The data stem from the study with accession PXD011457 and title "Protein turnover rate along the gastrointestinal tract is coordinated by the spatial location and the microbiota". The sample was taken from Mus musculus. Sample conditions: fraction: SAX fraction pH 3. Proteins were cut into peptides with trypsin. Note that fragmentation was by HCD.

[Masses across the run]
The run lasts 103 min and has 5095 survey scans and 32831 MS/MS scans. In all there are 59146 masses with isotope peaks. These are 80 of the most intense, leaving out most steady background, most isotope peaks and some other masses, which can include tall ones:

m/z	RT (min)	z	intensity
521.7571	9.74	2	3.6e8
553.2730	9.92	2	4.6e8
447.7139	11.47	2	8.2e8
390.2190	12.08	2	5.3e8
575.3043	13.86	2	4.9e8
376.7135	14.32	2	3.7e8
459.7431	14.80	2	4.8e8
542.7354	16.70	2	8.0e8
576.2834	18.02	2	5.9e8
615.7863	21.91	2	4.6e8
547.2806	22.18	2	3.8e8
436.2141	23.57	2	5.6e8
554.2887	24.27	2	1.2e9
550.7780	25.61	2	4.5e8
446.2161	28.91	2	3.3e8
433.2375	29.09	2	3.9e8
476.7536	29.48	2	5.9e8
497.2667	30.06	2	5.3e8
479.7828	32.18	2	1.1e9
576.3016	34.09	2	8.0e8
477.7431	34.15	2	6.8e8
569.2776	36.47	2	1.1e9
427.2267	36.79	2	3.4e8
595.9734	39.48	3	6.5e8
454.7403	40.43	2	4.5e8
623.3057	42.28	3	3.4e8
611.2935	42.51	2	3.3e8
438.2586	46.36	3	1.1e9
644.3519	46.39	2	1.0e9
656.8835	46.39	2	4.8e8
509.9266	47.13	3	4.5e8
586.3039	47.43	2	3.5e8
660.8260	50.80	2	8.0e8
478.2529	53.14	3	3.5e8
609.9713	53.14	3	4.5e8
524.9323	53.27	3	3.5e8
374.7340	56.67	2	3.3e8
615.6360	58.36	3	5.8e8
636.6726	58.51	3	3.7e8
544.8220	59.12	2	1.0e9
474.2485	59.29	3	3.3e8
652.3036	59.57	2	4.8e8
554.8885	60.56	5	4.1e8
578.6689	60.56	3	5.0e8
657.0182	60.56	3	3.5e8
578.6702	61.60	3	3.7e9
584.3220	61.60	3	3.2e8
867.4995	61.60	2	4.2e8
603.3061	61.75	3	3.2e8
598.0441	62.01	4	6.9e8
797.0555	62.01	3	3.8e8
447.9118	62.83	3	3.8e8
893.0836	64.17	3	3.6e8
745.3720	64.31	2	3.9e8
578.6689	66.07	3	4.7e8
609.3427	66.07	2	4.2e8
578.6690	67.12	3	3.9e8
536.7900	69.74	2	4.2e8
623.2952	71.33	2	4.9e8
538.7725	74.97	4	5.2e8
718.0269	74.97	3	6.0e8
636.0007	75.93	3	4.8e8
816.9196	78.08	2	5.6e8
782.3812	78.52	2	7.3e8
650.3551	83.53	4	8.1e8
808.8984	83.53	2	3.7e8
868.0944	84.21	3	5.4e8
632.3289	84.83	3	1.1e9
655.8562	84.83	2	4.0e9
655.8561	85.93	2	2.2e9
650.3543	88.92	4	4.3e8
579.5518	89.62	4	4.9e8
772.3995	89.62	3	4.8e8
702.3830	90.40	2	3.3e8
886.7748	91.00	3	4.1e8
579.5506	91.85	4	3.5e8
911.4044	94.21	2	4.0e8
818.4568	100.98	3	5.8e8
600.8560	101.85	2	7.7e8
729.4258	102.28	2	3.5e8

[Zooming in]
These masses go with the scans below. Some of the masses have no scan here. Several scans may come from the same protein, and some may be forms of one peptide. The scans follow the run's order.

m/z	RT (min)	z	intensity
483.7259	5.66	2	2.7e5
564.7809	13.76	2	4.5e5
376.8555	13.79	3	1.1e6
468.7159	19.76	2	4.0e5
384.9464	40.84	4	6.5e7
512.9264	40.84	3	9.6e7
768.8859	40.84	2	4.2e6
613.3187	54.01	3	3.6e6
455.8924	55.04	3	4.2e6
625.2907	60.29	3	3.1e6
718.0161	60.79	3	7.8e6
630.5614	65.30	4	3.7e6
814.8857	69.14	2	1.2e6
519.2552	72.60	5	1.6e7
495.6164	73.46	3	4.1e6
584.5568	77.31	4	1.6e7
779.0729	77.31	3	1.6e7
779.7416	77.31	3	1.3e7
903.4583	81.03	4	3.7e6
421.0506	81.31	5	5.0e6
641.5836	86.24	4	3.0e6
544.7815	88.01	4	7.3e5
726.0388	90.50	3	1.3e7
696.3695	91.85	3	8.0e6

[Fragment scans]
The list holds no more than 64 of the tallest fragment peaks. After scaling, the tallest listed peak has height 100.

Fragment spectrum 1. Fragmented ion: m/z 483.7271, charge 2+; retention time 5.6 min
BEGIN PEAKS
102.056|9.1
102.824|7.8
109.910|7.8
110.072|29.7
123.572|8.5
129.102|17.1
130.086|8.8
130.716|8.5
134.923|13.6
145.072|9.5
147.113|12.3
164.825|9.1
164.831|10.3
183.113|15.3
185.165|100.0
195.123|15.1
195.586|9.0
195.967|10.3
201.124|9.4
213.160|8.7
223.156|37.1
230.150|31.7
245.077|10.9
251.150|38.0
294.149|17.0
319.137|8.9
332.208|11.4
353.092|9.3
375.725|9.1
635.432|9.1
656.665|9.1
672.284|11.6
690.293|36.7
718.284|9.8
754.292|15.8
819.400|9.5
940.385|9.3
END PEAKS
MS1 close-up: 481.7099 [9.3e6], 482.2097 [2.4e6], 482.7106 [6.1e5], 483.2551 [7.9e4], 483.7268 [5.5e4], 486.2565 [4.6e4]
What it could be:
  IVDETDM(ox)K, probability 0.90
Protein: Phospholipase D1 (Pld1, Q9Z280)
Peak identities:
BEGIN PEAKS
102.056|9.1 immonium E
102.824|7.8 ?
109.910|7.8 ?
110.072|29.7 ?
123.572|8.5 ?
129.102|17.1 y1-H2O
130.086|8.8 y1-NH3
130.716|8.5 ?
134.923|13.6 ?
145.072|9.5 ?
147.113|12.3 y1
164.825|9.1 ?
164.831|10.3 ?
183.113|15.3 ?
185.165|100.0 a2
195.123|15.1 ?
195.586|9.0 ?
195.967|10.3 ?
201.124|9.4 ?
213.160|8.7 b2
223.156|37.1 ?
230.150|31.7 y2-CH4SO
245.077|10.9 ?
251.150|38.0 ?
294.149|17.0 y2
319.137|8.9 ?
332.208|11.4 ?
353.092|9.3 ?
375.725|9.1 ?
635.432|9.1 ?
656.665|9.1 ?
672.284|11.6 ?
690.293|36.7 y6-CH4SO
718.284|9.8 ?
754.292|15.8 y6
819.400|9.5 ?
940.385|9.3 ?
END PEAKS

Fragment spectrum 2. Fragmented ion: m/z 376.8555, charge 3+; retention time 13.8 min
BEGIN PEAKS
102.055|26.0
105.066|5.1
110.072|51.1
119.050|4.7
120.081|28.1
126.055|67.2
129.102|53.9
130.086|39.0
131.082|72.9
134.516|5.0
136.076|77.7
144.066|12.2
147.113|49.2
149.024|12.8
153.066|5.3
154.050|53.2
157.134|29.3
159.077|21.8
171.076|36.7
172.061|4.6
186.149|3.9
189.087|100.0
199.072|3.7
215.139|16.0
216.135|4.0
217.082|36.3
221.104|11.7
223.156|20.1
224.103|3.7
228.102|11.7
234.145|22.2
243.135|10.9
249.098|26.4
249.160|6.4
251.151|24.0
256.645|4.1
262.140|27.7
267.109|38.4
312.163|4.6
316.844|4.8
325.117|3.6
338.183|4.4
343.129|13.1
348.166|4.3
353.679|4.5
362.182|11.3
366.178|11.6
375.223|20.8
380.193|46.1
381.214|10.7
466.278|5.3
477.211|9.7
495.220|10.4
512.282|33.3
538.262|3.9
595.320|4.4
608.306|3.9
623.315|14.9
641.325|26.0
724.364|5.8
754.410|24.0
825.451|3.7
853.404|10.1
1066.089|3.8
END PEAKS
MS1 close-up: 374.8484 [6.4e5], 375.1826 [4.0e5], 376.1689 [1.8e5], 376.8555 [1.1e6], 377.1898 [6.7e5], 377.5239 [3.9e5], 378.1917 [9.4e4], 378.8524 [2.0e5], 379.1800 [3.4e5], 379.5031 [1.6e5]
What it could be:
  SESAIEHIDK, probability 0.99
Protein: Tyrosine-protein phosphatase non-receptor type 12 (Ptpn12, P35831)
Peak identities:
BEGIN PEAKS
102.055|26.0 immonium E
105.066|5.1 ?
110.072|51.1 immonium H
119.050|4.7 ?
120.081|28.1 ?
126.055|67.2 ?
129.102|53.9 y1-H2O
130.086|39.0 y1-NH3
131.082|72.9 ?
134.516|5.0 ?
136.076|77.7 ?
144.066|12.2 ?
147.113|49.2 y1
149.024|12.8 ?
153.066|5.3 ?
154.050|53.2 ?
157.134|29.3 ?
159.077|21.8 ?
171.076|36.7 ?
172.061|4.6 ?
186.149|3.9 ?
189.087|100.0 a2
199.072|3.7 b2-H2O
215.139|16.0 ?
216.135|4.0 ?
217.082|36.3 b2
221.104|11.7 ?
223.156|20.1 ?
224.103|3.7 ?
228.102|11.7 ?
234.145|22.2 ?
243.135|10.9 ?
249.098|26.4 ?
249.160|6.4 ?
251.151|24.0 ?
256.645|4.1 y4²⁺
262.140|27.7 y2
267.109|38.4 ?
312.163|4.6 y5-H2O²⁺
316.844|4.8 ?
325.117|3.6 ?
338.183|4.4 ?
343.129|13.1 ?
348.166|4.3 ?
353.679|4.5 ?
362.182|11.3 internal IEH-H2O
366.178|11.6 internal HID
375.223|20.8 y3
380.193|46.1 internal IEH
381.214|10.7 ?
466.278|5.3 ?
477.211|9.7 ?
495.220|10.4 internal EHID
512.282|33.3 y4
538.262|3.9 ?
595.320|4.4 ?
608.306|3.9 ?
623.315|14.9 y5-H2O
641.325|26.0 y5
724.364|5.8 ?
754.410|24.0 y6
825.451|3.7 y7
853.404|10.1 ?
1066.089|3.8 ?
END PEAKS

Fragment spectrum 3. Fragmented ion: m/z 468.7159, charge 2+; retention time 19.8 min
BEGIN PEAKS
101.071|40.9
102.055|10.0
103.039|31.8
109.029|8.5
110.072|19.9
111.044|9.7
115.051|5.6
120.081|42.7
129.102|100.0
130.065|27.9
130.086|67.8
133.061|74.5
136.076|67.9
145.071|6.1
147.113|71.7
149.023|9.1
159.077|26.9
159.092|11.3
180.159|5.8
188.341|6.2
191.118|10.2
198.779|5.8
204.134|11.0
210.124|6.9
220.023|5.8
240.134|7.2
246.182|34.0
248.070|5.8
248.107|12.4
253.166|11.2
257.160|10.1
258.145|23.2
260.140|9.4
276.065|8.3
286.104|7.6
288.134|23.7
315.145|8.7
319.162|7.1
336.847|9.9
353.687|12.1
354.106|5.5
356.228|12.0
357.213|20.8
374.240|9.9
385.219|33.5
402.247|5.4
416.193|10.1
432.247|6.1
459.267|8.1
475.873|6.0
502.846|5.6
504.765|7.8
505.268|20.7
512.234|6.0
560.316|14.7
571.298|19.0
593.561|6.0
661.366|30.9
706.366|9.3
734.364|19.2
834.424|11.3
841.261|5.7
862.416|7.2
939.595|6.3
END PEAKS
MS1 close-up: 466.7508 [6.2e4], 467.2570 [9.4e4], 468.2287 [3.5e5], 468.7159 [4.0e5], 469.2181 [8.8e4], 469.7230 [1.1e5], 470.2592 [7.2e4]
What it could be:
  DC(cam)TWQVK, probability 0.99
Protein: Phospholipid-transporting ATPase IC (Atp8b1, Q148W0)
Peak identities:
BEGIN PEAKS
101.071|40.9 immonium Q
102.055|10.0 ?
103.039|31.8 ?
109.029|8.5 ?
110.072|19.9 ?
111.044|9.7 ?
115.051|5.6 ?
120.081|42.7 ?
129.102|100.0 y1-H2O
130.065|27.9 ?
130.086|67.8 y1-NH3
133.061|74.5 ?
136.076|67.9 ?
145.071|6.1 ?
147.113|71.7 y1
149.023|9.1 ?
159.077|26.9 ?
159.092|11.3 immonium W
180.159|5.8 ?
188.341|6.2 ?
191.118|10.2 ?
198.779|5.8 ?
204.134|11.0 ?
210.124|6.9 ?
220.023|5.8 ?
240.134|7.2 ?
246.182|34.0 y2
248.070|5.8 a2
248.107|12.4 ?
253.166|11.2 ?
257.160|10.1 ?
258.145|23.2 ?
260.140|9.4 ?
276.065|8.3 b2
286.104|7.6 ?
288.134|23.7 ?
315.145|8.7 ?
319.162|7.1 ?
336.847|9.9 ?
353.687|12.1 ?
354.106|5.5 ?
356.228|12.0 y3-H2O
357.213|20.8 y3-NH3
374.240|9.9 y3
385.219|33.5 ?
402.247|5.4 ?
416.193|10.1 internal TWQ
432.247|6.1 ?
459.267|8.1 ?
475.873|6.0 ?
502.846|5.6 ?
504.765|7.8 ?
505.268|20.7 ?
512.234|6.0 ?
560.316|14.7 y4
571.298|19.0 ?
593.561|6.0 ?
661.366|30.9 y5
706.366|9.3 ?
734.364|19.2 ?
834.424|11.3 ?
841.261|5.7 ?
862.416|7.2 ?
939.595|6.3 ?
END PEAKS

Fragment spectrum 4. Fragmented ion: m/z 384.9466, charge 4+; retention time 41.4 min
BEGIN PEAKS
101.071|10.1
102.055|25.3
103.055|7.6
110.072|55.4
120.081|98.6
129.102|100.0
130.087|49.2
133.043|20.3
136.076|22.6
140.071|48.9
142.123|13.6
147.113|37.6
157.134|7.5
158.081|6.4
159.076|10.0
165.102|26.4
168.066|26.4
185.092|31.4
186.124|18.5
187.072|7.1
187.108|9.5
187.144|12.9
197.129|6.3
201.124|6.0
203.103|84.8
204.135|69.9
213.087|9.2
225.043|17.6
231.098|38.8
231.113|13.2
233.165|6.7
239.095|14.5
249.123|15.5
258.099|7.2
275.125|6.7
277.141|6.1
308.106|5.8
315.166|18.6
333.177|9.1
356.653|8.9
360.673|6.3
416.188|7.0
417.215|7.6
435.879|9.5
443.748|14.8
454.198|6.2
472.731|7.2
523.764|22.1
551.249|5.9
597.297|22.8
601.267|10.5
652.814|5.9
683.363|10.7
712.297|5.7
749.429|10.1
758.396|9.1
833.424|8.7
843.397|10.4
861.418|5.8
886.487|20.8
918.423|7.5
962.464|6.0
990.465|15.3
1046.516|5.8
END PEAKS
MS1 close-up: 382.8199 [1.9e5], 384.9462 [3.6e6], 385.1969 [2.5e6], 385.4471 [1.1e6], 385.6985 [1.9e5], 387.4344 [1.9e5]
What it could be:
  ITEFC(cam)HRFLEGK, probability 0.99
Protein: Protein disulfide-isomerase (P4hb, P09103)
Peak identities:
BEGIN PEAKS
101.071|10.1 ?
102.055|25.3 immonium E
103.055|7.6 ?
110.072|55.4 immonium H
120.081|98.6 immonium F
129.102|100.0 y1-H2O
130.087|49.2 y1-NH3
133.043|20.3 immonium C(cam)
136.076|22.6 ?
140.071|48.9 ?
142.123|13.6 ?
147.113|37.6 y1
157.134|7.5 ?
158.081|6.4 ?
159.076|10.0 ?
165.102|26.4 ?
168.066|26.4 ?
185.092|31.4 ?
186.124|18.5 y2-H2O
187.072|7.1 ?
187.108|9.5 y2-NH3
187.144|12.9 a2
197.129|6.3 b2-H2O
201.124|6.0 ?
203.103|84.8 ?
204.135|69.9 y2
213.087|9.2 ?
225.043|17.6 ?
231.098|38.8 ?
231.113|13.2 ?
233.165|6.7 ?
239.095|14.5 ?
249.123|15.5 ?
258.099|7.2 ?
275.125|6.7 ?
277.141|6.1 ?
308.106|5.8 ?
315.166|18.6 y3-H2O
333.177|9.1 y3
356.653|8.9 ?
360.673|6.3 ?
416.188|7.0 ?
417.215|7.6 ?
435.879|9.5 ?
443.748|14.8 y7²⁺
454.198|6.2 internal C(cam)HR
472.731|7.2 ?
523.764|22.1 y8²⁺
551.249|5.9 ?
597.297|22.8 y9²⁺
601.267|10.5 internal FC(cam)HR
652.814|5.9 y10-H2O²⁺
683.363|10.7 ?
712.297|5.7 ?
749.429|10.1 y6
758.396|9.1 ?
833.424|8.7 ?
843.397|10.4 ?
861.418|5.8 ?
886.487|20.8 y7
918.423|7.5 ?
962.464|6.0 ?
990.465|15.3 ?
1046.516|5.8 y8
END PEAKS

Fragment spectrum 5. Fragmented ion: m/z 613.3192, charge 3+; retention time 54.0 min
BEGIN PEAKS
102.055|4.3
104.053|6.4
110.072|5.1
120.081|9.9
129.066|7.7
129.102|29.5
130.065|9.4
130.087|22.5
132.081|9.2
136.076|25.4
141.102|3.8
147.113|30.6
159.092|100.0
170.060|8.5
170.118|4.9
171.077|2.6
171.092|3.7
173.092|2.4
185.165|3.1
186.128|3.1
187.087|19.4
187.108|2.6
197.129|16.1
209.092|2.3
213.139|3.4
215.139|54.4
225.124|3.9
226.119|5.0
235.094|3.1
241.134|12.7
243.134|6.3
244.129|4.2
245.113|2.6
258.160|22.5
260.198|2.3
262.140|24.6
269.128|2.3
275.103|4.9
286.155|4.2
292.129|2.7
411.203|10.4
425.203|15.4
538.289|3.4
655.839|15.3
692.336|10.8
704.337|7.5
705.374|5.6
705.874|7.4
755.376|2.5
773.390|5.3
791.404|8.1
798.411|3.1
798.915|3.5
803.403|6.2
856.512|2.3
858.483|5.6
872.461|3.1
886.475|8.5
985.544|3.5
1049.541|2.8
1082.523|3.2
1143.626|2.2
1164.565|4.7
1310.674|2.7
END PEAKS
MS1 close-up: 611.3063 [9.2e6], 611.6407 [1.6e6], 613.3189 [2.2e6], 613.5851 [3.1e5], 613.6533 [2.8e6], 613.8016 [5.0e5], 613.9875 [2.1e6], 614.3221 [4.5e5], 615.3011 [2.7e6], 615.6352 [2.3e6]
What it could be:
  EIWVSTAARNATIYDK, probability 0.90
Protein: Phospholipase D1 (Pld1, Q9Z280)
Peak identities:
BEGIN PEAKS
102.055|4.3 a1
104.053|6.4 ?
110.072|5.1 ?
120.081|9.9 ?
129.066|7.7 ?
129.102|29.5 y1-H2O
130.065|9.4 ?
130.087|22.5 y1-NH3
132.081|9.2 ?
136.076|25.4 immonium Y
141.102|3.8 ?
147.113|30.6 y1
159.092|100.0 immonium W
170.060|8.5 ?
170.118|4.9 ?
171.077|2.6 ?
171.092|3.7 ?
173.092|2.4 internal TA
185.165|3.1 ?
186.128|3.1 ?
187.087|19.4 ?
187.108|2.6 internal VS
197.129|16.1 ?
209.092|2.3 ?
213.139|3.4 ?
215.139|54.4 a2
225.124|3.9 b2-H2O
226.119|5.0 ?
235.094|3.1 ?
241.134|12.7 ?
243.134|6.3 b2
244.129|4.2 y2-H2O
245.113|2.6 y2-NH3
258.160|22.5 internal WV-CO
260.198|2.3 ?
262.140|24.6 y2
269.128|2.3 ?
275.103|4.9 ?
286.155|4.2 internal WV
292.129|2.7 ?
411.203|10.4 b3-H2O
425.203|15.4 y3
538.289|3.4 y4
655.839|15.3 y12²⁺
692.336|10.8 ?
704.337|7.5 ?
705.374|5.6 y13²⁺
705.874|7.4 y13²⁺ iso1
755.376|2.5 ?
773.390|5.3 ?
791.404|8.1 ?
798.411|3.1 y14²⁺
798.915|3.5 y14²⁺ iso1
803.403|6.2 ?
856.512|2.3 ?
858.483|5.6 ?
872.461|3.1 ?
886.475|8.5 ?
985.544|3.5 ?
1049.541|2.8 ?
1082.523|3.2 ?
1143.626|2.2 ?
1164.565|4.7 ?
1310.674|2.7 y12
END PEAKS

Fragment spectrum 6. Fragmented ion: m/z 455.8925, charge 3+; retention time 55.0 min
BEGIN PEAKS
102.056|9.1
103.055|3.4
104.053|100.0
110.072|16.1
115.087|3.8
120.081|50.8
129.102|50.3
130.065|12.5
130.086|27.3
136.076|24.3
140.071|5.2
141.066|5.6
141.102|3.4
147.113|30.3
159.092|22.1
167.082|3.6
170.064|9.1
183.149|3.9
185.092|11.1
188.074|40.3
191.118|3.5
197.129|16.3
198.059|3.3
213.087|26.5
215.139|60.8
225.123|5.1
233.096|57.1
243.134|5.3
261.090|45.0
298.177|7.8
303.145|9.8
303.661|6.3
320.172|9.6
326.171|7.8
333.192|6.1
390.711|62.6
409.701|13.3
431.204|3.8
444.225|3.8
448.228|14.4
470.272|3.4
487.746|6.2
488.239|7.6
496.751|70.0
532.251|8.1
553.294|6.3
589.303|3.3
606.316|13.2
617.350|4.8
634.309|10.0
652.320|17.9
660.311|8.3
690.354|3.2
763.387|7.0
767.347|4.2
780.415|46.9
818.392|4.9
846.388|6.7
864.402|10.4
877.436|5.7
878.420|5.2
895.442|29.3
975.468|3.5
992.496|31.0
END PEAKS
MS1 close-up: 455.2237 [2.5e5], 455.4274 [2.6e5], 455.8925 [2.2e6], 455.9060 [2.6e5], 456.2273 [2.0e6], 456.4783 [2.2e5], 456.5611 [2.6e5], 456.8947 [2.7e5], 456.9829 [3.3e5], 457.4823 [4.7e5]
What it could be:
  MELPDYRQWK, probability 0.99
Protein: NADH dehydrogenase [ubiquinone] 1 beta subcomplex subunit 3 (Ndufb3, Q9CQZ6)
Peak identities:
BEGIN PEAKS
102.056|9.1 immonium E
103.055|3.4 ?
104.053|100.0 immonium M
110.072|16.1 ?
115.087|3.8 ?
120.081|50.8 ?
129.102|50.3 y1-H2O
130.065|12.5 ?
130.086|27.3 y1-NH3
136.076|24.3 immonium Y
140.071|5.2 ?
141.066|5.6 ?
141.102|3.4 ?
147.113|30.3 y1
159.092|22.1 immonium W
167.082|3.6 ?
170.064|9.1 ?
183.149|3.9 ?
185.092|11.1 internal PD-CO
188.074|40.3 ?
191.118|3.5 ?
197.129|16.3 ?
198.059|3.3 ?
213.087|26.5 internal PD
215.139|60.8 internal EL-CO
225.123|5.1 internal EL-H2O
233.096|57.1 a2
243.134|5.3 internal EL
261.090|45.0 b2
298.177|7.8 ?
303.145|9.8 ?
303.661|6.3 ?
320.172|9.6 internal YR
326.171|7.8 internal LPD
333.192|6.1 y2
390.711|62.6 y5²⁺
409.701|13.3 ?
431.204|3.8 ?
444.225|3.8 y3-NH3
448.228|14.4 y6²⁺
470.272|3.4 ?
487.746|6.2 y7-H2O²⁺
488.239|7.6 y7-NH3²⁺
496.751|70.0 y7²⁺
532.251|8.1 internal PDYR
553.294|6.3 y8²⁺
589.303|3.3 ?
606.316|13.2 ?
617.350|4.8 y4
634.309|10.0 internal YRQW
652.320|17.9 ?
660.311|8.3 internal PDYRQ
690.354|3.2 ?
763.387|7.0 y5-NH3
767.347|4.2 ?
780.415|46.9 y5
818.392|4.9 ?
846.388|6.7 internal PDYRQW
864.402|10.4 ?
877.436|5.7 y6-H2O
878.420|5.2 y6-NH3
895.442|29.3 y6
975.468|3.5 y7-NH3
992.496|31.0 y7
END PEAKS

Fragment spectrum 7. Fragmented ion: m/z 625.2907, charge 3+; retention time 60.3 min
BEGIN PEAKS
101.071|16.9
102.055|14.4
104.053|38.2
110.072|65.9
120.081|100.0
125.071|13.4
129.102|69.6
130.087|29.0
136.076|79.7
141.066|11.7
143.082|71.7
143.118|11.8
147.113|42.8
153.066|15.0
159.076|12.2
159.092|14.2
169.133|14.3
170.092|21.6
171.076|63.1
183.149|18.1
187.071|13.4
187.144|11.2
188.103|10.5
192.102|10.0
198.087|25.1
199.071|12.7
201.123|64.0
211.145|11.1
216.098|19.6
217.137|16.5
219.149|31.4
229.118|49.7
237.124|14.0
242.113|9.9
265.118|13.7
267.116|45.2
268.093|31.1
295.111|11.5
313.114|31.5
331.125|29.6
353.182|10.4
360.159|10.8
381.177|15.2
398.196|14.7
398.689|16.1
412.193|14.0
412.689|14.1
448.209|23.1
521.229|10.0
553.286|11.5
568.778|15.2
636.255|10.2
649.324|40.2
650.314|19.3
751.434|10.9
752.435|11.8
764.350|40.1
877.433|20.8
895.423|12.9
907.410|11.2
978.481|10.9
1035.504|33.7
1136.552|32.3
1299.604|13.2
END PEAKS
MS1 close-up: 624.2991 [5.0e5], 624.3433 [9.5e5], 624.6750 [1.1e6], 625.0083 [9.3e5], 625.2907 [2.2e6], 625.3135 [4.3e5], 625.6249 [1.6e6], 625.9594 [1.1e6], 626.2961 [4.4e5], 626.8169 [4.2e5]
What it could be:
  (cam)-GTDIMYTGTLDC(cam)WRK, probability 0.70
Protein: ADP/ATP translocase 2 (Slc25a5, P51881), if the peptide is right
Peak identities:
BEGIN PEAKS
101.071|16.9 ?
102.055|14.4 ?
104.053|38.2 immonium M
110.072|65.9 ?
120.081|100.0 ?
125.071|13.4 ?
129.102|69.6 y1-H2O
130.087|29.0 y1-NH3
136.076|79.7 immonium Y
141.066|11.7 ?
143.082|71.7 ?
143.118|11.8 ?
147.113|42.8 y1
153.066|15.0 ?
159.076|12.2 ?
159.092|14.2 immonium W
169.133|14.3 ?
170.092|21.6 ?
171.076|63.1 ?
183.149|18.1 ?
187.071|13.4 ?
187.144|11.2 ?
188.103|10.5 a2
192.102|10.0 ?
198.087|25.1 b2-H2O
199.071|12.7 ?
201.123|64.0 ?
211.145|11.1 ?
216.098|19.6 b2
217.137|16.5 ?
219.149|31.4 ?
229.118|49.7 ?
237.124|14.0 ?
242.113|9.9 ?
265.118|13.7 ?
267.116|45.2 ?
268.093|31.1 ?
295.111|11.5 ?
313.114|31.5 b3-H2O
331.125|29.6 b3
353.182|10.4 ?
360.159|10.8 internal DIM
381.177|15.2 ?
398.196|14.7 ?
398.689|16.1 ?
412.193|14.0 ?
412.689|14.1 ?
448.209|23.1 ?
521.229|10.0 ?
553.286|11.5 ?
568.778|15.2 y9²⁺
636.255|10.2 ?
649.324|40.2 y4
650.314|19.3 y10²⁺
751.434|10.9 ?
752.435|11.8 ?
764.350|40.1 y5
877.433|20.8 y6
895.423|12.9 ?
907.410|11.2 ?
978.481|10.9 y7
1035.504|33.7 y8
1136.552|32.3 y9
1299.604|13.2 y10
END PEAKS

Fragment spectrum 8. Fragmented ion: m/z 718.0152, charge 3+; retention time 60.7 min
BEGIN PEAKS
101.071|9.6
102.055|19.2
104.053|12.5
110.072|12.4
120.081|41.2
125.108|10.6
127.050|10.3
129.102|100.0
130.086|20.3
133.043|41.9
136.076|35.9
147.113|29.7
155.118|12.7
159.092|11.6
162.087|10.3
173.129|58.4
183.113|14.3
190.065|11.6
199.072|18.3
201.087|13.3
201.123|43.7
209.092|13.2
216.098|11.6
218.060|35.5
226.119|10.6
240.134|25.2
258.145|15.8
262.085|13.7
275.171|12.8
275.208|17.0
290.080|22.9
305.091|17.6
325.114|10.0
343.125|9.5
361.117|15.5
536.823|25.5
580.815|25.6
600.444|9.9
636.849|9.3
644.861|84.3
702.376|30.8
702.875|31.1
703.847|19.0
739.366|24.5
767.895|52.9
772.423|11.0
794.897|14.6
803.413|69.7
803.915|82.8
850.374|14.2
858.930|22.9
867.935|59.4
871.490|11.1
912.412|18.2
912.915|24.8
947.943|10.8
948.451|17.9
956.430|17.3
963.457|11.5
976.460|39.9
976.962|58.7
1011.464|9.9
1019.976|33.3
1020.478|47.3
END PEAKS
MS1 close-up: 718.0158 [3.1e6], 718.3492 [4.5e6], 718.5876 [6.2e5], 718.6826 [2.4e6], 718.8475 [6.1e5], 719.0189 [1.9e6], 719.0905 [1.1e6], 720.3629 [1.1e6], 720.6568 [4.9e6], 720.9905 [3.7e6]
What it could be:
  LSGC(cam)EAMDSEALVRC(cam)LRGK, probability 0.99
Protein: Carboxylic ester hydrolase (Ces2g, E9PV38)
Peak identities:
BEGIN PEAKS
101.071|9.6 ?
102.055|19.2 immonium E
104.053|12.5 immonium M
110.072|12.4 ?
120.081|41.2 ?
125.108|10.6 ?
127.050|10.3 ?
129.102|100.0 y1-H2O
130.086|20.3 y1-NH3
133.043|41.9 immonium C(cam)
136.076|35.9 ?
147.113|29.7 y1
155.118|12.7 ?
159.092|11.6 ?
162.087|10.3 ?
173.129|58.4 a2
183.113|14.3 b2-H2O
190.065|11.6 internal GC(cam)-CO
199.072|18.3 ?
201.087|13.3 internal EA
201.123|43.7 b2
209.092|13.2 ?
216.098|11.6 ?
218.060|35.5 internal GC(cam)
226.119|10.6 ?
240.134|25.2 b3-H2O
258.145|15.8 b3
262.085|13.7 internal C(cam)E-CO
275.171|12.8 ?
275.208|17.0 ?
290.080|22.9 internal C(cam)E
305.091|17.6 internal SGC(cam)
325.114|10.0 ?
343.125|9.5 ?
361.117|15.5 internal C(cam)EA
536.823|25.5 y9²⁺
580.815|25.6 ?
600.444|9.9 ?
636.849|9.3 ?
644.861|84.3 y11²⁺
702.376|30.8 y12²⁺
702.875|31.1 y12²⁺ iso1
703.847|19.0 ?
739.366|24.5 ?
767.895|52.9 y13²⁺
772.423|11.0 y6-NH3
794.897|14.6 y14-NH3²⁺
803.413|69.7 y14²⁺
803.915|82.8 y14²⁺ iso1
850.374|14.2 ?
858.930|22.9 y15-H2O²⁺
867.935|59.4 y15²⁺
871.490|11.1 y7-NH3
912.412|18.2 ?
912.915|24.8 ?
947.943|10.8 y16²⁺
948.451|17.9 y16²⁺ iso1
956.430|17.3 ?
963.457|11.5 ?
976.460|39.9 y17²⁺
976.962|58.7 y17²⁺ iso1
1011.464|9.9 y18-NH3²⁺
1019.976|33.3 y18²⁺
1020.478|47.3 y18²⁺ iso1
END PEAKS

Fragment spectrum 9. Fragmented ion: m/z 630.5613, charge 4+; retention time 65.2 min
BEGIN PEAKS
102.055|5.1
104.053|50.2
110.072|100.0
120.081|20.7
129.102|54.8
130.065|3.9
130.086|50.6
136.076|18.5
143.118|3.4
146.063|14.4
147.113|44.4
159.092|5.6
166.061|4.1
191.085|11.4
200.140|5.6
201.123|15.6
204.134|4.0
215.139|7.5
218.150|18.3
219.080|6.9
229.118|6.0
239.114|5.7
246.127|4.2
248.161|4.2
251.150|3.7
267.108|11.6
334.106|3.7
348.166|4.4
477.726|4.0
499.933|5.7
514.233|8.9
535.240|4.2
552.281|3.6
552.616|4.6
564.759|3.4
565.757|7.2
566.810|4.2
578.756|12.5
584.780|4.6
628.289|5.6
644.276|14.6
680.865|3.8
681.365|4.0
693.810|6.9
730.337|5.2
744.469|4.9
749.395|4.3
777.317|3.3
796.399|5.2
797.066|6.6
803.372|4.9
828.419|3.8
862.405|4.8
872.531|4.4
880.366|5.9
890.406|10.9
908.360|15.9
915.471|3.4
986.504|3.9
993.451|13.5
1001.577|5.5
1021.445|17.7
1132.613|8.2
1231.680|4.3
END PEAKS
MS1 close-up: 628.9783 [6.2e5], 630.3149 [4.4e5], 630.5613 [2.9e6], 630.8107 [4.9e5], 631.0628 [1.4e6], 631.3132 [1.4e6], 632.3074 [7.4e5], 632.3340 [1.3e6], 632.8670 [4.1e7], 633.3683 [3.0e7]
What it could be:
  MSDMDRTAIHEVMEQGRVTIAK selected as M+1, probability 0.99
Protein: DNA replication licensing factor MCM3 (Mcm3, P25206)
Peak identities:
BEGIN PEAKS
102.055|5.1 immonium E
104.053|50.2 immonium M
110.072|100.0 immonium H
120.081|20.7 ?
129.102|54.8 y1-H2O
130.065|3.9 ?
130.086|50.6 y1-NH3
136.076|18.5 ?
143.118|3.4 ?
146.063|14.4 ?
147.113|44.4 y1
159.092|5.6 ?
166.061|4.1 ?
191.085|11.4 a2
200.140|5.6 y2-H2O
201.123|15.6 y2-NH3
204.134|4.0 ?
215.139|7.5 internal TI
218.150|18.3 y2
219.080|6.9 b2
229.118|6.0 internal EV
239.114|5.7 internal HE-CO
246.127|4.2 ?
248.161|4.2 ?
251.150|3.7 internal IH
267.108|11.6 internal HE
334.106|3.7 b3
348.166|4.4 ?
477.726|4.0 ?
499.933|5.7 y13³⁺
514.233|8.9 ?
535.240|4.2 ?
552.281|3.6 ?
552.616|4.6 ?
564.759|3.4 ?
565.757|7.2 ?
566.810|4.2 y10²⁺
578.756|12.5 ?
584.780|4.6 ?
628.289|5.6 ?
644.276|14.6 b11²⁺
680.865|3.8 y12²⁺
681.365|4.0 y12²⁺ iso1
693.810|6.9 b12²⁺
730.337|5.2 ?
744.469|4.9 y7
749.395|4.3 y13²⁺
777.317|3.3 ?
796.399|5.2 y21³⁺
797.066|6.6 ?
803.372|4.9 ?
828.419|3.8 ?
862.405|4.8 ?
872.531|4.4 y8
880.366|5.9 a8
890.406|10.9 ?
908.360|15.9 b8
915.471|3.4 ?
986.504|3.9 ?
993.451|13.5 a9
1001.577|5.5 y9
1021.445|17.7 b9
1132.613|8.2 y10
1231.680|4.3 y11
END PEAKS

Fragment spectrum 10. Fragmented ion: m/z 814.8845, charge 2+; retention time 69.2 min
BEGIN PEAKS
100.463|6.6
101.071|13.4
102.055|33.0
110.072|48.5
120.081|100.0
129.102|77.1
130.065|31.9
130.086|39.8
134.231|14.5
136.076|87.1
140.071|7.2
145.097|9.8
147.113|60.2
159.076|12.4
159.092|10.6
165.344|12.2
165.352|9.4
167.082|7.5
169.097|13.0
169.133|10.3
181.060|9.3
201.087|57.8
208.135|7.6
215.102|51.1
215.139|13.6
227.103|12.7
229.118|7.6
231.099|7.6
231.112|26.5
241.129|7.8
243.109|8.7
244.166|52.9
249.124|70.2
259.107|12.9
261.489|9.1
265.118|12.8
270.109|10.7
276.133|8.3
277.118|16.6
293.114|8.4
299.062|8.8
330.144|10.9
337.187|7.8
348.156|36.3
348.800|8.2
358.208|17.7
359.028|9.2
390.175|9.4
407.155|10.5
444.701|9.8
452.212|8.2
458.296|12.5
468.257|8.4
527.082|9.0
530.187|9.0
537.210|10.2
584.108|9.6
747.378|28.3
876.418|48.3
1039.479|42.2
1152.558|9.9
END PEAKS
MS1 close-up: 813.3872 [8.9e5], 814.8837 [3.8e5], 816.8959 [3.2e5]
What it could be:
  EFAELYENFQNPK, probability 0.99
Protein: Peroxisomal ATPase PEX1 (Pex1, Q5BL07)
Peak identities:
BEGIN PEAKS
100.463|6.6 ?
101.071|13.4 immonium Q
102.055|33.0 a1
110.072|48.5 ?
120.081|100.0 immonium F
129.102|77.1 y1-H2O
130.065|31.9 ?
130.086|39.8 y1-NH3
134.231|14.5 ?
136.076|87.1 immonium Y
140.071|7.2 ?
145.097|9.8 ?
147.113|60.2 y1
159.076|12.4 ?
159.092|10.6 ?
165.344|12.2 ?
165.352|9.4 ?
167.082|7.5 ?
169.097|13.0 ?
169.133|10.3 ?
181.060|9.3 ?
201.087|57.8 internal AE
208.135|7.6 ?
215.102|51.1 ?
215.139|13.6 ?
227.103|12.7 ?
229.118|7.6 ?
231.099|7.6 ?
231.112|26.5 ?
241.129|7.8 ?
243.109|8.7 internal QN
244.166|52.9 y2
249.124|70.2 a2
259.107|12.9 b2-H2O
261.489|9.1 ?
265.118|12.8 internal YE-CO
270.109|10.7 ?
276.133|8.3 internal FQ
277.118|16.6 b2
293.114|8.4 internal YE
299.062|8.8 ?
330.144|10.9 b3-H2O
337.187|7.8 ?
348.156|36.3 b3
348.800|8.2 ?
358.208|17.7 y3
359.028|9.2 ?
390.175|9.4 internal NFQ
407.155|10.5 internal YEN
444.701|9.8 ?
452.212|8.2 ?
458.296|12.5 ?
468.257|8.4 y4-H2O
527.082|9.0 ?
530.187|9.0 ?
537.210|10.2 ?
584.108|9.6 ?
747.378|28.3 y6
876.418|48.3 y7
1039.479|42.2 y8
1152.558|9.9 y9
END PEAKS

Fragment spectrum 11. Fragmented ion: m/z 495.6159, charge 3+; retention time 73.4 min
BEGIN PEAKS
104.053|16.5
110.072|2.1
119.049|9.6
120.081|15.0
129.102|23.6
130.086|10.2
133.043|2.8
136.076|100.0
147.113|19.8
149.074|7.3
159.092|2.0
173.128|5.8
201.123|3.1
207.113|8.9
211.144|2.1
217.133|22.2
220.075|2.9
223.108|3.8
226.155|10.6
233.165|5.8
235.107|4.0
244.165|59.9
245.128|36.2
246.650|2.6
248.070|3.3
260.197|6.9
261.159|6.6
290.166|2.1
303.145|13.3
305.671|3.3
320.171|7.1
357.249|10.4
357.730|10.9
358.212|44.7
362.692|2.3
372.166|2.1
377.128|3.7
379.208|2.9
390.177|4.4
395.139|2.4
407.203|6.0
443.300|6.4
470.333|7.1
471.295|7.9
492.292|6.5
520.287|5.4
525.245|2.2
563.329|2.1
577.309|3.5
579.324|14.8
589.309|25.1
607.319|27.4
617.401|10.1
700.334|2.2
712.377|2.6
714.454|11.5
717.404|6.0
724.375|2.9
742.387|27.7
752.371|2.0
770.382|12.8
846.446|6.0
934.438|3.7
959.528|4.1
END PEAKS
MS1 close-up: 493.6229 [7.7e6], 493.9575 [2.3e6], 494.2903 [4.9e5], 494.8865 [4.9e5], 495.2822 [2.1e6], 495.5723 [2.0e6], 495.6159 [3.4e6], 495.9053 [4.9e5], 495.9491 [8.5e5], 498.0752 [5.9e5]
What it could be:
  YRSLSYPFLLPK selected as M+1, probability 0.99
Protein: Phospholipase D1 (Pld1, Q9Z280)
Peak identities:
BEGIN PEAKS
104.053|16.5 ?
110.072|2.1 ?
119.049|9.6 ?
120.081|15.0 immonium F
129.102|23.6 y1-H2O
130.086|10.2 y1-NH3
133.043|2.8 ?
136.076|100.0 immonium Y
147.113|19.8 y1
149.074|7.3 ?
159.092|2.0 ?
173.128|5.8 internal SL-CO
201.123|3.1 internal SL
207.113|8.9 ?
211.144|2.1 internal LP
217.133|22.2 internal PF-CO
220.075|2.9 ?
223.108|3.8 ?
226.155|10.6 y2-H2O
233.165|5.8 internal FL-CO
235.107|4.0 ?
244.165|59.9 y2
245.128|36.2 internal PF
246.650|2.6 ?
248.070|3.3 ?
260.197|6.9 ?
261.159|6.6 internal FL
290.166|2.1 ?
303.145|13.3 b2-NH3
305.671|3.3 ?
320.171|7.1 b2
357.249|10.4 y3
357.730|10.9 y6²⁺
358.212|44.7 internal PFL
362.692|2.3 ?
372.166|2.1 ?
377.128|3.7 ?
379.208|2.9 a3
390.177|4.4 b3-NH3
395.139|2.4 ?
407.203|6.0 b3
443.300|6.4 ?
470.333|7.1 y4
471.295|7.9 internal PFLL
492.292|6.5 a4
520.287|5.4 b4
525.245|2.2 ?
563.329|2.1 ?
577.309|3.5 ?
579.324|14.8 a5
589.309|25.1 b5-H2O
607.319|27.4 b5
617.401|10.1 y5
700.334|2.2 ?
712.377|2.6 ?
714.454|11.5 y6
717.404|6.0 ?
724.375|2.9 ?
742.387|27.7 a6
752.371|2.0 b6-H2O
770.382|12.8 b6
846.446|6.0 ?
934.438|3.7 ?
959.528|4.1 ?
END PEAKS

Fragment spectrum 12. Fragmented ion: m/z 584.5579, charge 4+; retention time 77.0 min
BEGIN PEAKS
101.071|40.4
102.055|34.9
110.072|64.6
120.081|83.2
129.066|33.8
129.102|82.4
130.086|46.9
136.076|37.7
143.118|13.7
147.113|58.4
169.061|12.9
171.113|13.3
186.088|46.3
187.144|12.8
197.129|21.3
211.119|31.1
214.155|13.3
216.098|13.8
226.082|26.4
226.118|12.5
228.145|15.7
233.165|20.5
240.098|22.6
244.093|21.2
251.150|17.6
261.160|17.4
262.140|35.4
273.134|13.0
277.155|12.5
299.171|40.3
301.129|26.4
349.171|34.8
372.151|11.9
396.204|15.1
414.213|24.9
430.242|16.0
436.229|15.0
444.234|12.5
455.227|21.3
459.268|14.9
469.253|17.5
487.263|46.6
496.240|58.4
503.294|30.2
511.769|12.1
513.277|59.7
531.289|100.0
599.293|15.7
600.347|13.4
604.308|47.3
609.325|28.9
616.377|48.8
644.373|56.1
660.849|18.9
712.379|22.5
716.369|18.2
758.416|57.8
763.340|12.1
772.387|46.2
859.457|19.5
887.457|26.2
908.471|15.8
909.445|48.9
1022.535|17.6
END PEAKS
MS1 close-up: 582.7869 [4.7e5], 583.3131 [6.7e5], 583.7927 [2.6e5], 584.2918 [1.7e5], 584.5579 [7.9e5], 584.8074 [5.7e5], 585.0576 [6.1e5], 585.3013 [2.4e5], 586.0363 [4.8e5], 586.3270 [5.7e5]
What it could be:
  ARTTTLNEQLGQIHYIFSDK, probability 0.99
Protein: Phospholipid-transporting ATPase IC (Atp8b1, Q148W0)
Peak identities:
BEGIN PEAKS
101.071|40.4 immonium Q
102.055|34.9 immonium E
110.072|64.6 immonium H
120.081|83.2 immonium F
129.066|33.8 ?
129.102|82.4 y1-H2O
130.086|46.9 y1-NH3
136.076|37.7 immonium Y
143.118|13.7 internal LG-CO
147.113|58.4 y1
169.061|12.9 ?
171.113|13.3 internal LG
186.088|46.3 internal GQ
187.144|12.8 ?
197.129|21.3 ?
211.119|31.1 b2-NH3
214.155|13.3 ?
216.098|13.8 internal NE-CO
226.082|26.4 internal NE-H2O
226.118|12.5 ?
228.145|15.7 b2
233.165|20.5 internal IF-CO
240.098|22.6 ?
244.093|21.2 internal NE
251.150|17.6 internal IH
261.160|17.4 internal IF
262.140|35.4 y2
273.134|13.0 internal HY-CO
277.155|12.5 internal YI
299.171|40.3 internal QLG
301.129|26.4 internal HY
349.171|34.8 y3
372.151|11.9 internal NEQ
396.204|15.1 ?
414.213|24.9 internal IHY
430.242|16.0 b4
436.229|15.0 internal GQIH
444.234|12.5 b8²⁺
455.227|21.3 y7²⁺
459.268|14.9 ?
469.253|17.5 ?
487.263|46.6 ?
496.240|58.4 y4
503.294|30.2 a5
511.769|12.1 y8²⁺
513.277|59.7 b5-H2O
531.289|100.0 b5
599.293|15.7 ?
600.347|13.4 ?
604.308|47.3 y10²⁺
609.325|28.9 y5
616.377|48.8 a6
644.373|56.1 b6
660.849|18.9 y11²⁺
712.379|22.5 ?
716.369|18.2 y12-NH3²⁺
758.416|57.8 b7
763.340|12.1 ?
772.387|46.2 y6
859.457|19.5 ?
887.457|26.2 b8
908.471|15.8 ?
909.445|48.9 y7
1022.535|17.6 y8
END PEAKS

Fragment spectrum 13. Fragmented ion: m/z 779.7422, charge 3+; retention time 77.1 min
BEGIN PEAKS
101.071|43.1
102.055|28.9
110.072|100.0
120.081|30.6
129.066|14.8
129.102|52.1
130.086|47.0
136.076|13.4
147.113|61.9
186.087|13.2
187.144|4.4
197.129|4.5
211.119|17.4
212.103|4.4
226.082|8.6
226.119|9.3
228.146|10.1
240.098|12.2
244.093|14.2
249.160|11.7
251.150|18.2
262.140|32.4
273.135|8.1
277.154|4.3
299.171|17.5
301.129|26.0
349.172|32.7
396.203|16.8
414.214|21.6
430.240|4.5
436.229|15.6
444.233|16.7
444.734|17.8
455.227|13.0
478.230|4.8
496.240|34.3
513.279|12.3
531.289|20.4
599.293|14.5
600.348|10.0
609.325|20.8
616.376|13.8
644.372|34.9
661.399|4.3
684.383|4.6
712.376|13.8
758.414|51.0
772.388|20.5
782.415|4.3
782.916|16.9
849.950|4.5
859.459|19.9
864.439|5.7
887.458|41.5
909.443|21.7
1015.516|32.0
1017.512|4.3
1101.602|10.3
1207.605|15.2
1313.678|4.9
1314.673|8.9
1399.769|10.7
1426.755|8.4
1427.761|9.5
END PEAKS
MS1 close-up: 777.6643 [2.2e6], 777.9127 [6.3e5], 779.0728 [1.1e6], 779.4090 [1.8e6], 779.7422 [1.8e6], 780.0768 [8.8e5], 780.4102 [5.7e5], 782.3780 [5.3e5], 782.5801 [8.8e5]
What it could be:
  ARTTTLNEQLGQIHYIFSDK selected as M+2, probability 0.99
Protein: Phospholipid-transporting ATPase IC (Atp8b1, Q148W0)
Peak identities:
BEGIN PEAKS
101.071|43.1 immonium Q
102.055|28.9 immonium E
110.072|100.0 immonium H
120.081|30.6 immonium F
129.066|14.8 ?
129.102|52.1 y1-H2O
130.086|47.0 y1-NH3
136.076|13.4 immonium Y
147.113|61.9 y1
186.087|13.2 internal GQ
187.144|4.4 ?
197.129|4.5 ?
211.119|17.4 b2-NH3
212.103|4.4 ?
226.082|8.6 internal NE-H2O
226.119|9.3 ?
228.146|10.1 b2
240.098|12.2 ?
244.093|14.2 internal NE
249.160|11.7 internal YI-CO
251.150|18.2 internal IH
262.140|32.4 y2
273.135|8.1 internal HY-CO
277.154|4.3 internal YI
299.171|17.5 internal QLG
301.129|26.0 internal HY
349.172|32.7 y3
396.203|16.8 ?
414.214|21.6 internal IHY
430.240|4.5 b4
436.229|15.6 internal GQIH
444.233|16.7 b8²⁺
444.734|17.8 b8²⁺ iso1
455.227|13.0 y7²⁺
478.230|4.8 y4-H2O
496.240|34.3 y4
513.279|12.3 b5-H2O
531.289|20.4 b5
599.293|14.5 ?
600.348|10.0 ?
609.325|20.8 y5
616.376|13.8 a6
644.372|34.9 b6
661.399|4.3 ?
684.383|4.6 ?
712.376|13.8 ?
758.414|51.0 b7
772.388|20.5 y6
782.415|4.3 b14²⁺
782.916|16.9 b14²⁺ iso1
849.950|4.5 ?
859.459|19.9 a8
864.439|5.7 ?
887.458|41.5 b8
909.443|21.7 y7
1015.516|32.0 b9
1017.512|4.3 ?
1101.602|10.3 ?
1207.605|15.2 y10
1313.678|4.9 b12
1314.673|8.9 b12 iso1
1399.769|10.7 ?
1426.755|8.4 b13
1427.761|9.5 b13 iso1
END PEAKS

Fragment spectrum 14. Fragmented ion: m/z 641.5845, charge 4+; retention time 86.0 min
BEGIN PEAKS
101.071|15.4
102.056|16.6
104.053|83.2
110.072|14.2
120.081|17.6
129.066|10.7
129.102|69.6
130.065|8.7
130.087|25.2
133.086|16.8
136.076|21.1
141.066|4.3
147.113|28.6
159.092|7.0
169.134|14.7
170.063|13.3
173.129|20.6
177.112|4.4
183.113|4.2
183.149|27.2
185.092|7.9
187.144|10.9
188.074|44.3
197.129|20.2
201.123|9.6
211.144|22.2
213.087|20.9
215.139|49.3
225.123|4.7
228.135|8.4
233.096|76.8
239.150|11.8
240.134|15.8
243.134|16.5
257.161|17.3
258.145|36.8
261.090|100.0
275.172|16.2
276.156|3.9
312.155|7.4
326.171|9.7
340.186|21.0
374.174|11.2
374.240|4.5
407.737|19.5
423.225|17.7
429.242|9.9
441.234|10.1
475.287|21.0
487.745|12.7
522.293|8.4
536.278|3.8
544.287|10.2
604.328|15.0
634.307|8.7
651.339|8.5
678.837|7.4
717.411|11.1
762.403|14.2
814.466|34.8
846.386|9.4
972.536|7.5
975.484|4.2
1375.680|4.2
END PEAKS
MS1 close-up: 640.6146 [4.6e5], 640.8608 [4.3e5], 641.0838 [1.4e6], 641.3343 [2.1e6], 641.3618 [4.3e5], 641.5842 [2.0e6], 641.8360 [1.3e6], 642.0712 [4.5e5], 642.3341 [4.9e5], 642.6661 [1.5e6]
What it could be:
  MELPDYRQWKIEGTPLETVQK selected as M+2, probability 0.99
Protein: NADH dehydrogenase [ubiquinone] 1 beta subcomplex subunit 3 (Ndufb3, Q9CQZ6)
Peak identities:
BEGIN PEAKS
101.071|15.4 immonium Q
102.056|16.6 immonium E
104.053|83.2 immonium M
110.072|14.2 ?
120.081|17.6 ?
129.066|10.7 ?
129.102|69.6 y1-H2O
130.065|8.7 ?
130.087|25.2 y1-NH3
133.086|16.8 ?
136.076|21.1 immonium Y
141.066|4.3 ?
147.113|28.6 y1
159.092|7.0 immonium W
169.134|14.7 ?
170.063|13.3 ?
173.129|20.6 internal TV-CO
177.112|4.4 ?
183.113|4.2 internal TV-H2O
183.149|27.2 internal LP-CO
185.092|7.9 internal PD-CO
187.144|10.9 ?
188.074|44.3 ?
197.129|20.2 ?
201.123|9.6 internal TV
211.144|22.2 internal LP
213.087|20.9 internal PD
215.139|49.3 internal EL-CO
225.123|4.7 internal EL-H2O
228.135|8.4 internal VQ
233.096|76.8 a2
239.150|11.8 ?
240.134|15.8 ?
243.134|16.5 internal EL
257.161|17.3 y2-H2O
258.145|36.8 y2-NH3
261.090|100.0 b2
275.172|16.2 y2
276.156|3.9 ?
312.155|7.4 ?
326.171|9.7 internal LPD
340.186|21.0 internal ELP
374.174|11.2 b3
374.240|4.5 y3
407.737|19.5 y7²⁺
423.225|17.7 ?
429.242|9.9 ?
441.234|10.1 internal TPLE
475.287|21.0 y4
487.745|12.7 ?
522.293|8.4 ?
536.278|3.8 ?
544.287|10.2 ?
604.328|15.0 y5
634.307|8.7 internal YRQW
651.339|8.5 ?
678.837|7.4 ?
717.411|11.1 y6
762.403|14.2 ?
814.466|34.8 y7
846.386|9.4 internal PDYRQW
972.536|7.5 y9
975.484|4.2 ?
1375.680|4.2 ?
END PEAKS

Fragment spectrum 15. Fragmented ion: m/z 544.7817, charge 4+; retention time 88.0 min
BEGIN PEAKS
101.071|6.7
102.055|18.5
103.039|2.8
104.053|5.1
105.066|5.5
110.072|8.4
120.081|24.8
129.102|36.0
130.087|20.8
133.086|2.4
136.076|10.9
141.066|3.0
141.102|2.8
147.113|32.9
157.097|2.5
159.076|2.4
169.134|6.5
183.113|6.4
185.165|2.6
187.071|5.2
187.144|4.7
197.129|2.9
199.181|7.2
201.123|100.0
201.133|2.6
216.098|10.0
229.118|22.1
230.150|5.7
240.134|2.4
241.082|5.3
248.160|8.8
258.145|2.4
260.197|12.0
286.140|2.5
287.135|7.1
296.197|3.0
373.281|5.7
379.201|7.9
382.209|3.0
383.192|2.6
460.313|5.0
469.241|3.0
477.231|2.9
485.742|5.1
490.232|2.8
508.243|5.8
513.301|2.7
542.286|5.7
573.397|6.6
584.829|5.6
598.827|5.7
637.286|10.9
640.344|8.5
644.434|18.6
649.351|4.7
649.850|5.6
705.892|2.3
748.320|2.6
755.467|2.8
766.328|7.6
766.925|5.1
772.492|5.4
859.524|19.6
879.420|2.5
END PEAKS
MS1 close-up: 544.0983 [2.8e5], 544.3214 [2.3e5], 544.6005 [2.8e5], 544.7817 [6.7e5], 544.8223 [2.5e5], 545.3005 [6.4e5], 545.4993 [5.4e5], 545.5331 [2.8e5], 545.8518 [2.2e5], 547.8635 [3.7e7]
What it could be:
  KEEC(cam)PAVRLITLEEEMTK, probability 0.99
Protein: Protein disulfide-isomerase (P4hb, P09103)
Peak identities:
BEGIN PEAKS
101.071|6.7 ?
102.055|18.5 immonium E
103.039|2.8 ?
104.053|5.1 immonium M
105.066|5.5 ?
110.072|8.4 ?
120.081|24.8 ?
129.102|36.0 y1-H2O
130.087|20.8 y1-NH3
133.086|2.4 ?
136.076|10.9 ?
141.066|3.0 ?
141.102|2.8 ?
147.113|32.9 y1
157.097|2.5 ?
159.076|2.4 ?
169.134|6.5 ?
183.113|6.4 ?
185.165|2.6 ?
187.071|5.2 ?
187.144|4.7 ?
197.129|2.9 ?
199.181|7.2 ?
201.123|100.0 ?
201.133|2.6 ?
216.098|10.0 ?
229.118|22.1 ?
230.150|5.7 a2
240.134|2.4 b2-H2O
241.082|5.3 ?
248.160|8.8 y2
258.145|2.4 b2
260.197|12.0 ?
286.140|2.5 ?
287.135|7.1 ?
296.197|3.0 ?
373.281|5.7 ?
379.201|7.9 y3
382.209|3.0 ?
383.192|2.6 ?
460.313|5.0 ?
469.241|3.0 ?
477.231|2.9 b8-NH3²⁺
485.742|5.1 b8²⁺
490.232|2.8 y4-H2O
508.243|5.8 y4
513.301|2.7 ?
542.286|5.7 b9²⁺
573.397|6.6 ?
584.829|5.6 ?
598.827|5.7 b10²⁺
637.286|10.9 y5
640.344|8.5 b11-H2O²⁺
644.434|18.6 ?
649.351|4.7 b11²⁺
649.850|5.6 b11²⁺ iso1
705.892|2.3 b12²⁺
748.320|2.6 y6-H2O
755.467|2.8 ?
766.328|7.6 y6
766.925|5.1 y13²⁺
772.492|5.4 ?
859.524|19.6 ?
879.420|2.5 y7
END PEAKS
Looks chimeric with: DLSQALSLIK, 2+, precursor 544.32. Ions: b2 (229.118), y2 (260.197), y3 (373.281), y4 (460.313), y5 (573.397), y6 (644.434), y7 (772.492), y8 (859.524)

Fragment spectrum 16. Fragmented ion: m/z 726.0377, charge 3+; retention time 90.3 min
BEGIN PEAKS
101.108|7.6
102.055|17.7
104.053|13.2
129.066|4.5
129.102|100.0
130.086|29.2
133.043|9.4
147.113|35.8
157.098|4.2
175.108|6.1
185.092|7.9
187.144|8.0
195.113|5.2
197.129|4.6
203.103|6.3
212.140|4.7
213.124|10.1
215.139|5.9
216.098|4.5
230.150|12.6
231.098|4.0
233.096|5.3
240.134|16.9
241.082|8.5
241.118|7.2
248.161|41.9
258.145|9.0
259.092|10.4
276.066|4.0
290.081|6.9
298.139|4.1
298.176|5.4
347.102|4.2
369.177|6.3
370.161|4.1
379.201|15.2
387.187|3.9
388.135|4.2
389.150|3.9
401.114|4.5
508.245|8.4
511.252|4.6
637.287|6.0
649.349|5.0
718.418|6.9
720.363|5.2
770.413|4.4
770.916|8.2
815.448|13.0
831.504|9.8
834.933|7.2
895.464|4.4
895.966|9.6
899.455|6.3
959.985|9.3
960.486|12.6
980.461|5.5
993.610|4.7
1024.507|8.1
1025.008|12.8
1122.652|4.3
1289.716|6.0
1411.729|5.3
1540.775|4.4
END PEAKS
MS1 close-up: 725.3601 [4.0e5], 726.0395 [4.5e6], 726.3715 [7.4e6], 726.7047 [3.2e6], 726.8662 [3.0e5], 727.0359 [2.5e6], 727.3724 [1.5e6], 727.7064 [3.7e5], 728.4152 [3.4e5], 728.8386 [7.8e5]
Same neutral mass as scan 15, at another charge, but 2 min later. Recurring here: that scan's b2, b11²⁺, y1, y2, y3, y4 and y5.
What it could be:
  KEEC(cam)PAVRLITLEEEMTK, probability 0.99
Protein: Protein disulfide-isomerase (P4hb, P09103)
Peak identities:
BEGIN PEAKS
101.108|7.6 a1
102.055|17.7 immonium E
104.053|13.2 immonium M
129.066|4.5 ?
129.102|100.0 y1-H2O
130.086|29.2 y1-NH3
133.043|9.4 immonium C(cam)
147.113|35.8 y1
157.098|4.2 ?
175.108|6.1 ?
185.092|7.9 b3-H2O²⁺
187.144|8.0 internal IT-CO
195.113|5.2 ?
197.129|4.6 internal IT-H2O
203.103|6.3 ?
212.140|4.7 ?
213.124|10.1 ?
215.139|5.9 internal IT
216.098|4.5 ?
230.150|12.6 a2
231.098|4.0 internal EE-CO
233.096|5.3 internal MT
240.134|16.9 b2-H2O
241.082|8.5 internal EE-H2O
241.118|7.2 b2-NH3
248.161|41.9 y2
258.145|9.0 b2
259.092|10.4 internal EE
276.066|4.0 ?
290.081|6.9 internal EC(cam)
298.139|4.1 ?
298.176|5.4 ?
347.102|4.2 ?
369.177|6.3 b3-H2O
370.161|4.1 b3-NH3
379.201|15.2 y3
387.187|3.9 b3
388.135|4.2 internal EEE
389.150|3.9 ?
401.114|4.5 ?
508.245|8.4 y4
511.252|4.6 ?
637.287|6.0 y5
649.349|5.0 b11²⁺
718.418|6.9 ?
720.363|5.2 p-NH3³⁺
770.413|4.4 b13²⁺
770.916|8.2 b13²⁺ iso1
815.448|13.0 y14²⁺
831.504|9.8 ?
834.933|7.2 b14²⁺
895.464|4.4 y15²⁺
895.966|9.6 ?
899.455|6.3 b15²⁺
959.985|9.3 y16²⁺
960.486|12.6 y16²⁺ iso1
980.461|5.5 y8
993.610|4.7 ?
1024.507|8.1 y17²⁺
1025.008|12.8 y17²⁺ iso1
1122.652|4.3 ?
1289.716|6.0 ?
1411.729|5.3 ?
1540.775|4.4 ?
END PEAKS

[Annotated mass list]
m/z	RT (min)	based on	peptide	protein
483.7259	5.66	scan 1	IVDETDM(ox)K	Pld1
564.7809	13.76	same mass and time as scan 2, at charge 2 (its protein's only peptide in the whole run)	SESAIEHIDK	Ptpn12 (rests on one peptide)
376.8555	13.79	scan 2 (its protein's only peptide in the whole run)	SESAIEHIDK	Ptpn12 (rests on one peptide)
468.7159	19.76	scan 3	DC(cam)TWQVK	Atp8b1
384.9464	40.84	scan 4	ITEFC(cam)HRFLEGK	P4hb
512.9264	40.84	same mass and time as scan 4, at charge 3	ITEFC(cam)HRFLEGK	P4hb
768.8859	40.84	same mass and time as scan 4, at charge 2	ITEFC(cam)HRFLEGK	P4hb
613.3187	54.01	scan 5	EIWVSTAARNATIYDK	Pld1
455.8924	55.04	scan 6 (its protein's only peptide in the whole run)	MELPDYRQWK	Ndufb3 (rests on one peptide)
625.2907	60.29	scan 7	(cam)-GTDIMYTGTLDC(cam)WRK (uncertain)	Slc25a5, if the peptide is right
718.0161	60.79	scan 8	LSGC(cam)EAMDSEALVRC(cam)LRGK	Ces2g
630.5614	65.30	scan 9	MSDMDRTAIHEVMEQGRVTIAK selected as M+1	Mcm3
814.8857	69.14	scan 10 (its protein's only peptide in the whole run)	EFAELYENFQNPK	Pex1 (rests on one peptide)
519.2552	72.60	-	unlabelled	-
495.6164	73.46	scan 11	YRSLSYPFLLPK selected as M+1	Pld1
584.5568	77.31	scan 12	ARTTTLNEQLGQIHYIFSDK	Atp8b1
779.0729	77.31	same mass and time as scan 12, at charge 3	ARTTTLNEQLGQIHYIFSDK	Atp8b1
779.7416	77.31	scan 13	ARTTTLNEQLGQIHYIFSDK selected as M+2	Atp8b1
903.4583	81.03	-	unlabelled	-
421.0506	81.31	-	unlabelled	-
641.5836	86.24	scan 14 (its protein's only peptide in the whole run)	MELPDYRQWKIEGTPLETVQK selected as M+2	Ndufb3 (rests on one peptide)
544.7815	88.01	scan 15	KEEC(cam)PAVRLITLEEEMTK	P4hb
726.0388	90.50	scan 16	KEEC(cam)PAVRLITLEEEMTK	P4hb
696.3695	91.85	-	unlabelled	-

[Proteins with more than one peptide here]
- Scans 1, 5 and 11: 3 peptides of Phospholipase D1 (Pld1, Q9Z280). These scans cover residues 540-547, 711-722 and 985-1000 of its 1074 residues.
- Scans 3, 12 and 13: 2 peptides of Phospholipid-transporting ATPase IC (Atp8b1, Q148W0). These scans cover residues 61-67 and 436-455 of its 1251 residues.
- Scans 4, 15 and 16: 2 peptides of Protein disulfide-isomerase (P4hb, P09103). These scans cover residues 311-328 and 341-352 of its 509 residues.
- Scans 6 and 14: 2 peptides of NADH dehydrogenase [ubiquinone] 1 beta subcomplex subunit 3 (Ndufb3, Q9CQZ6). These scans cover residues 20-40 of its 104 residues.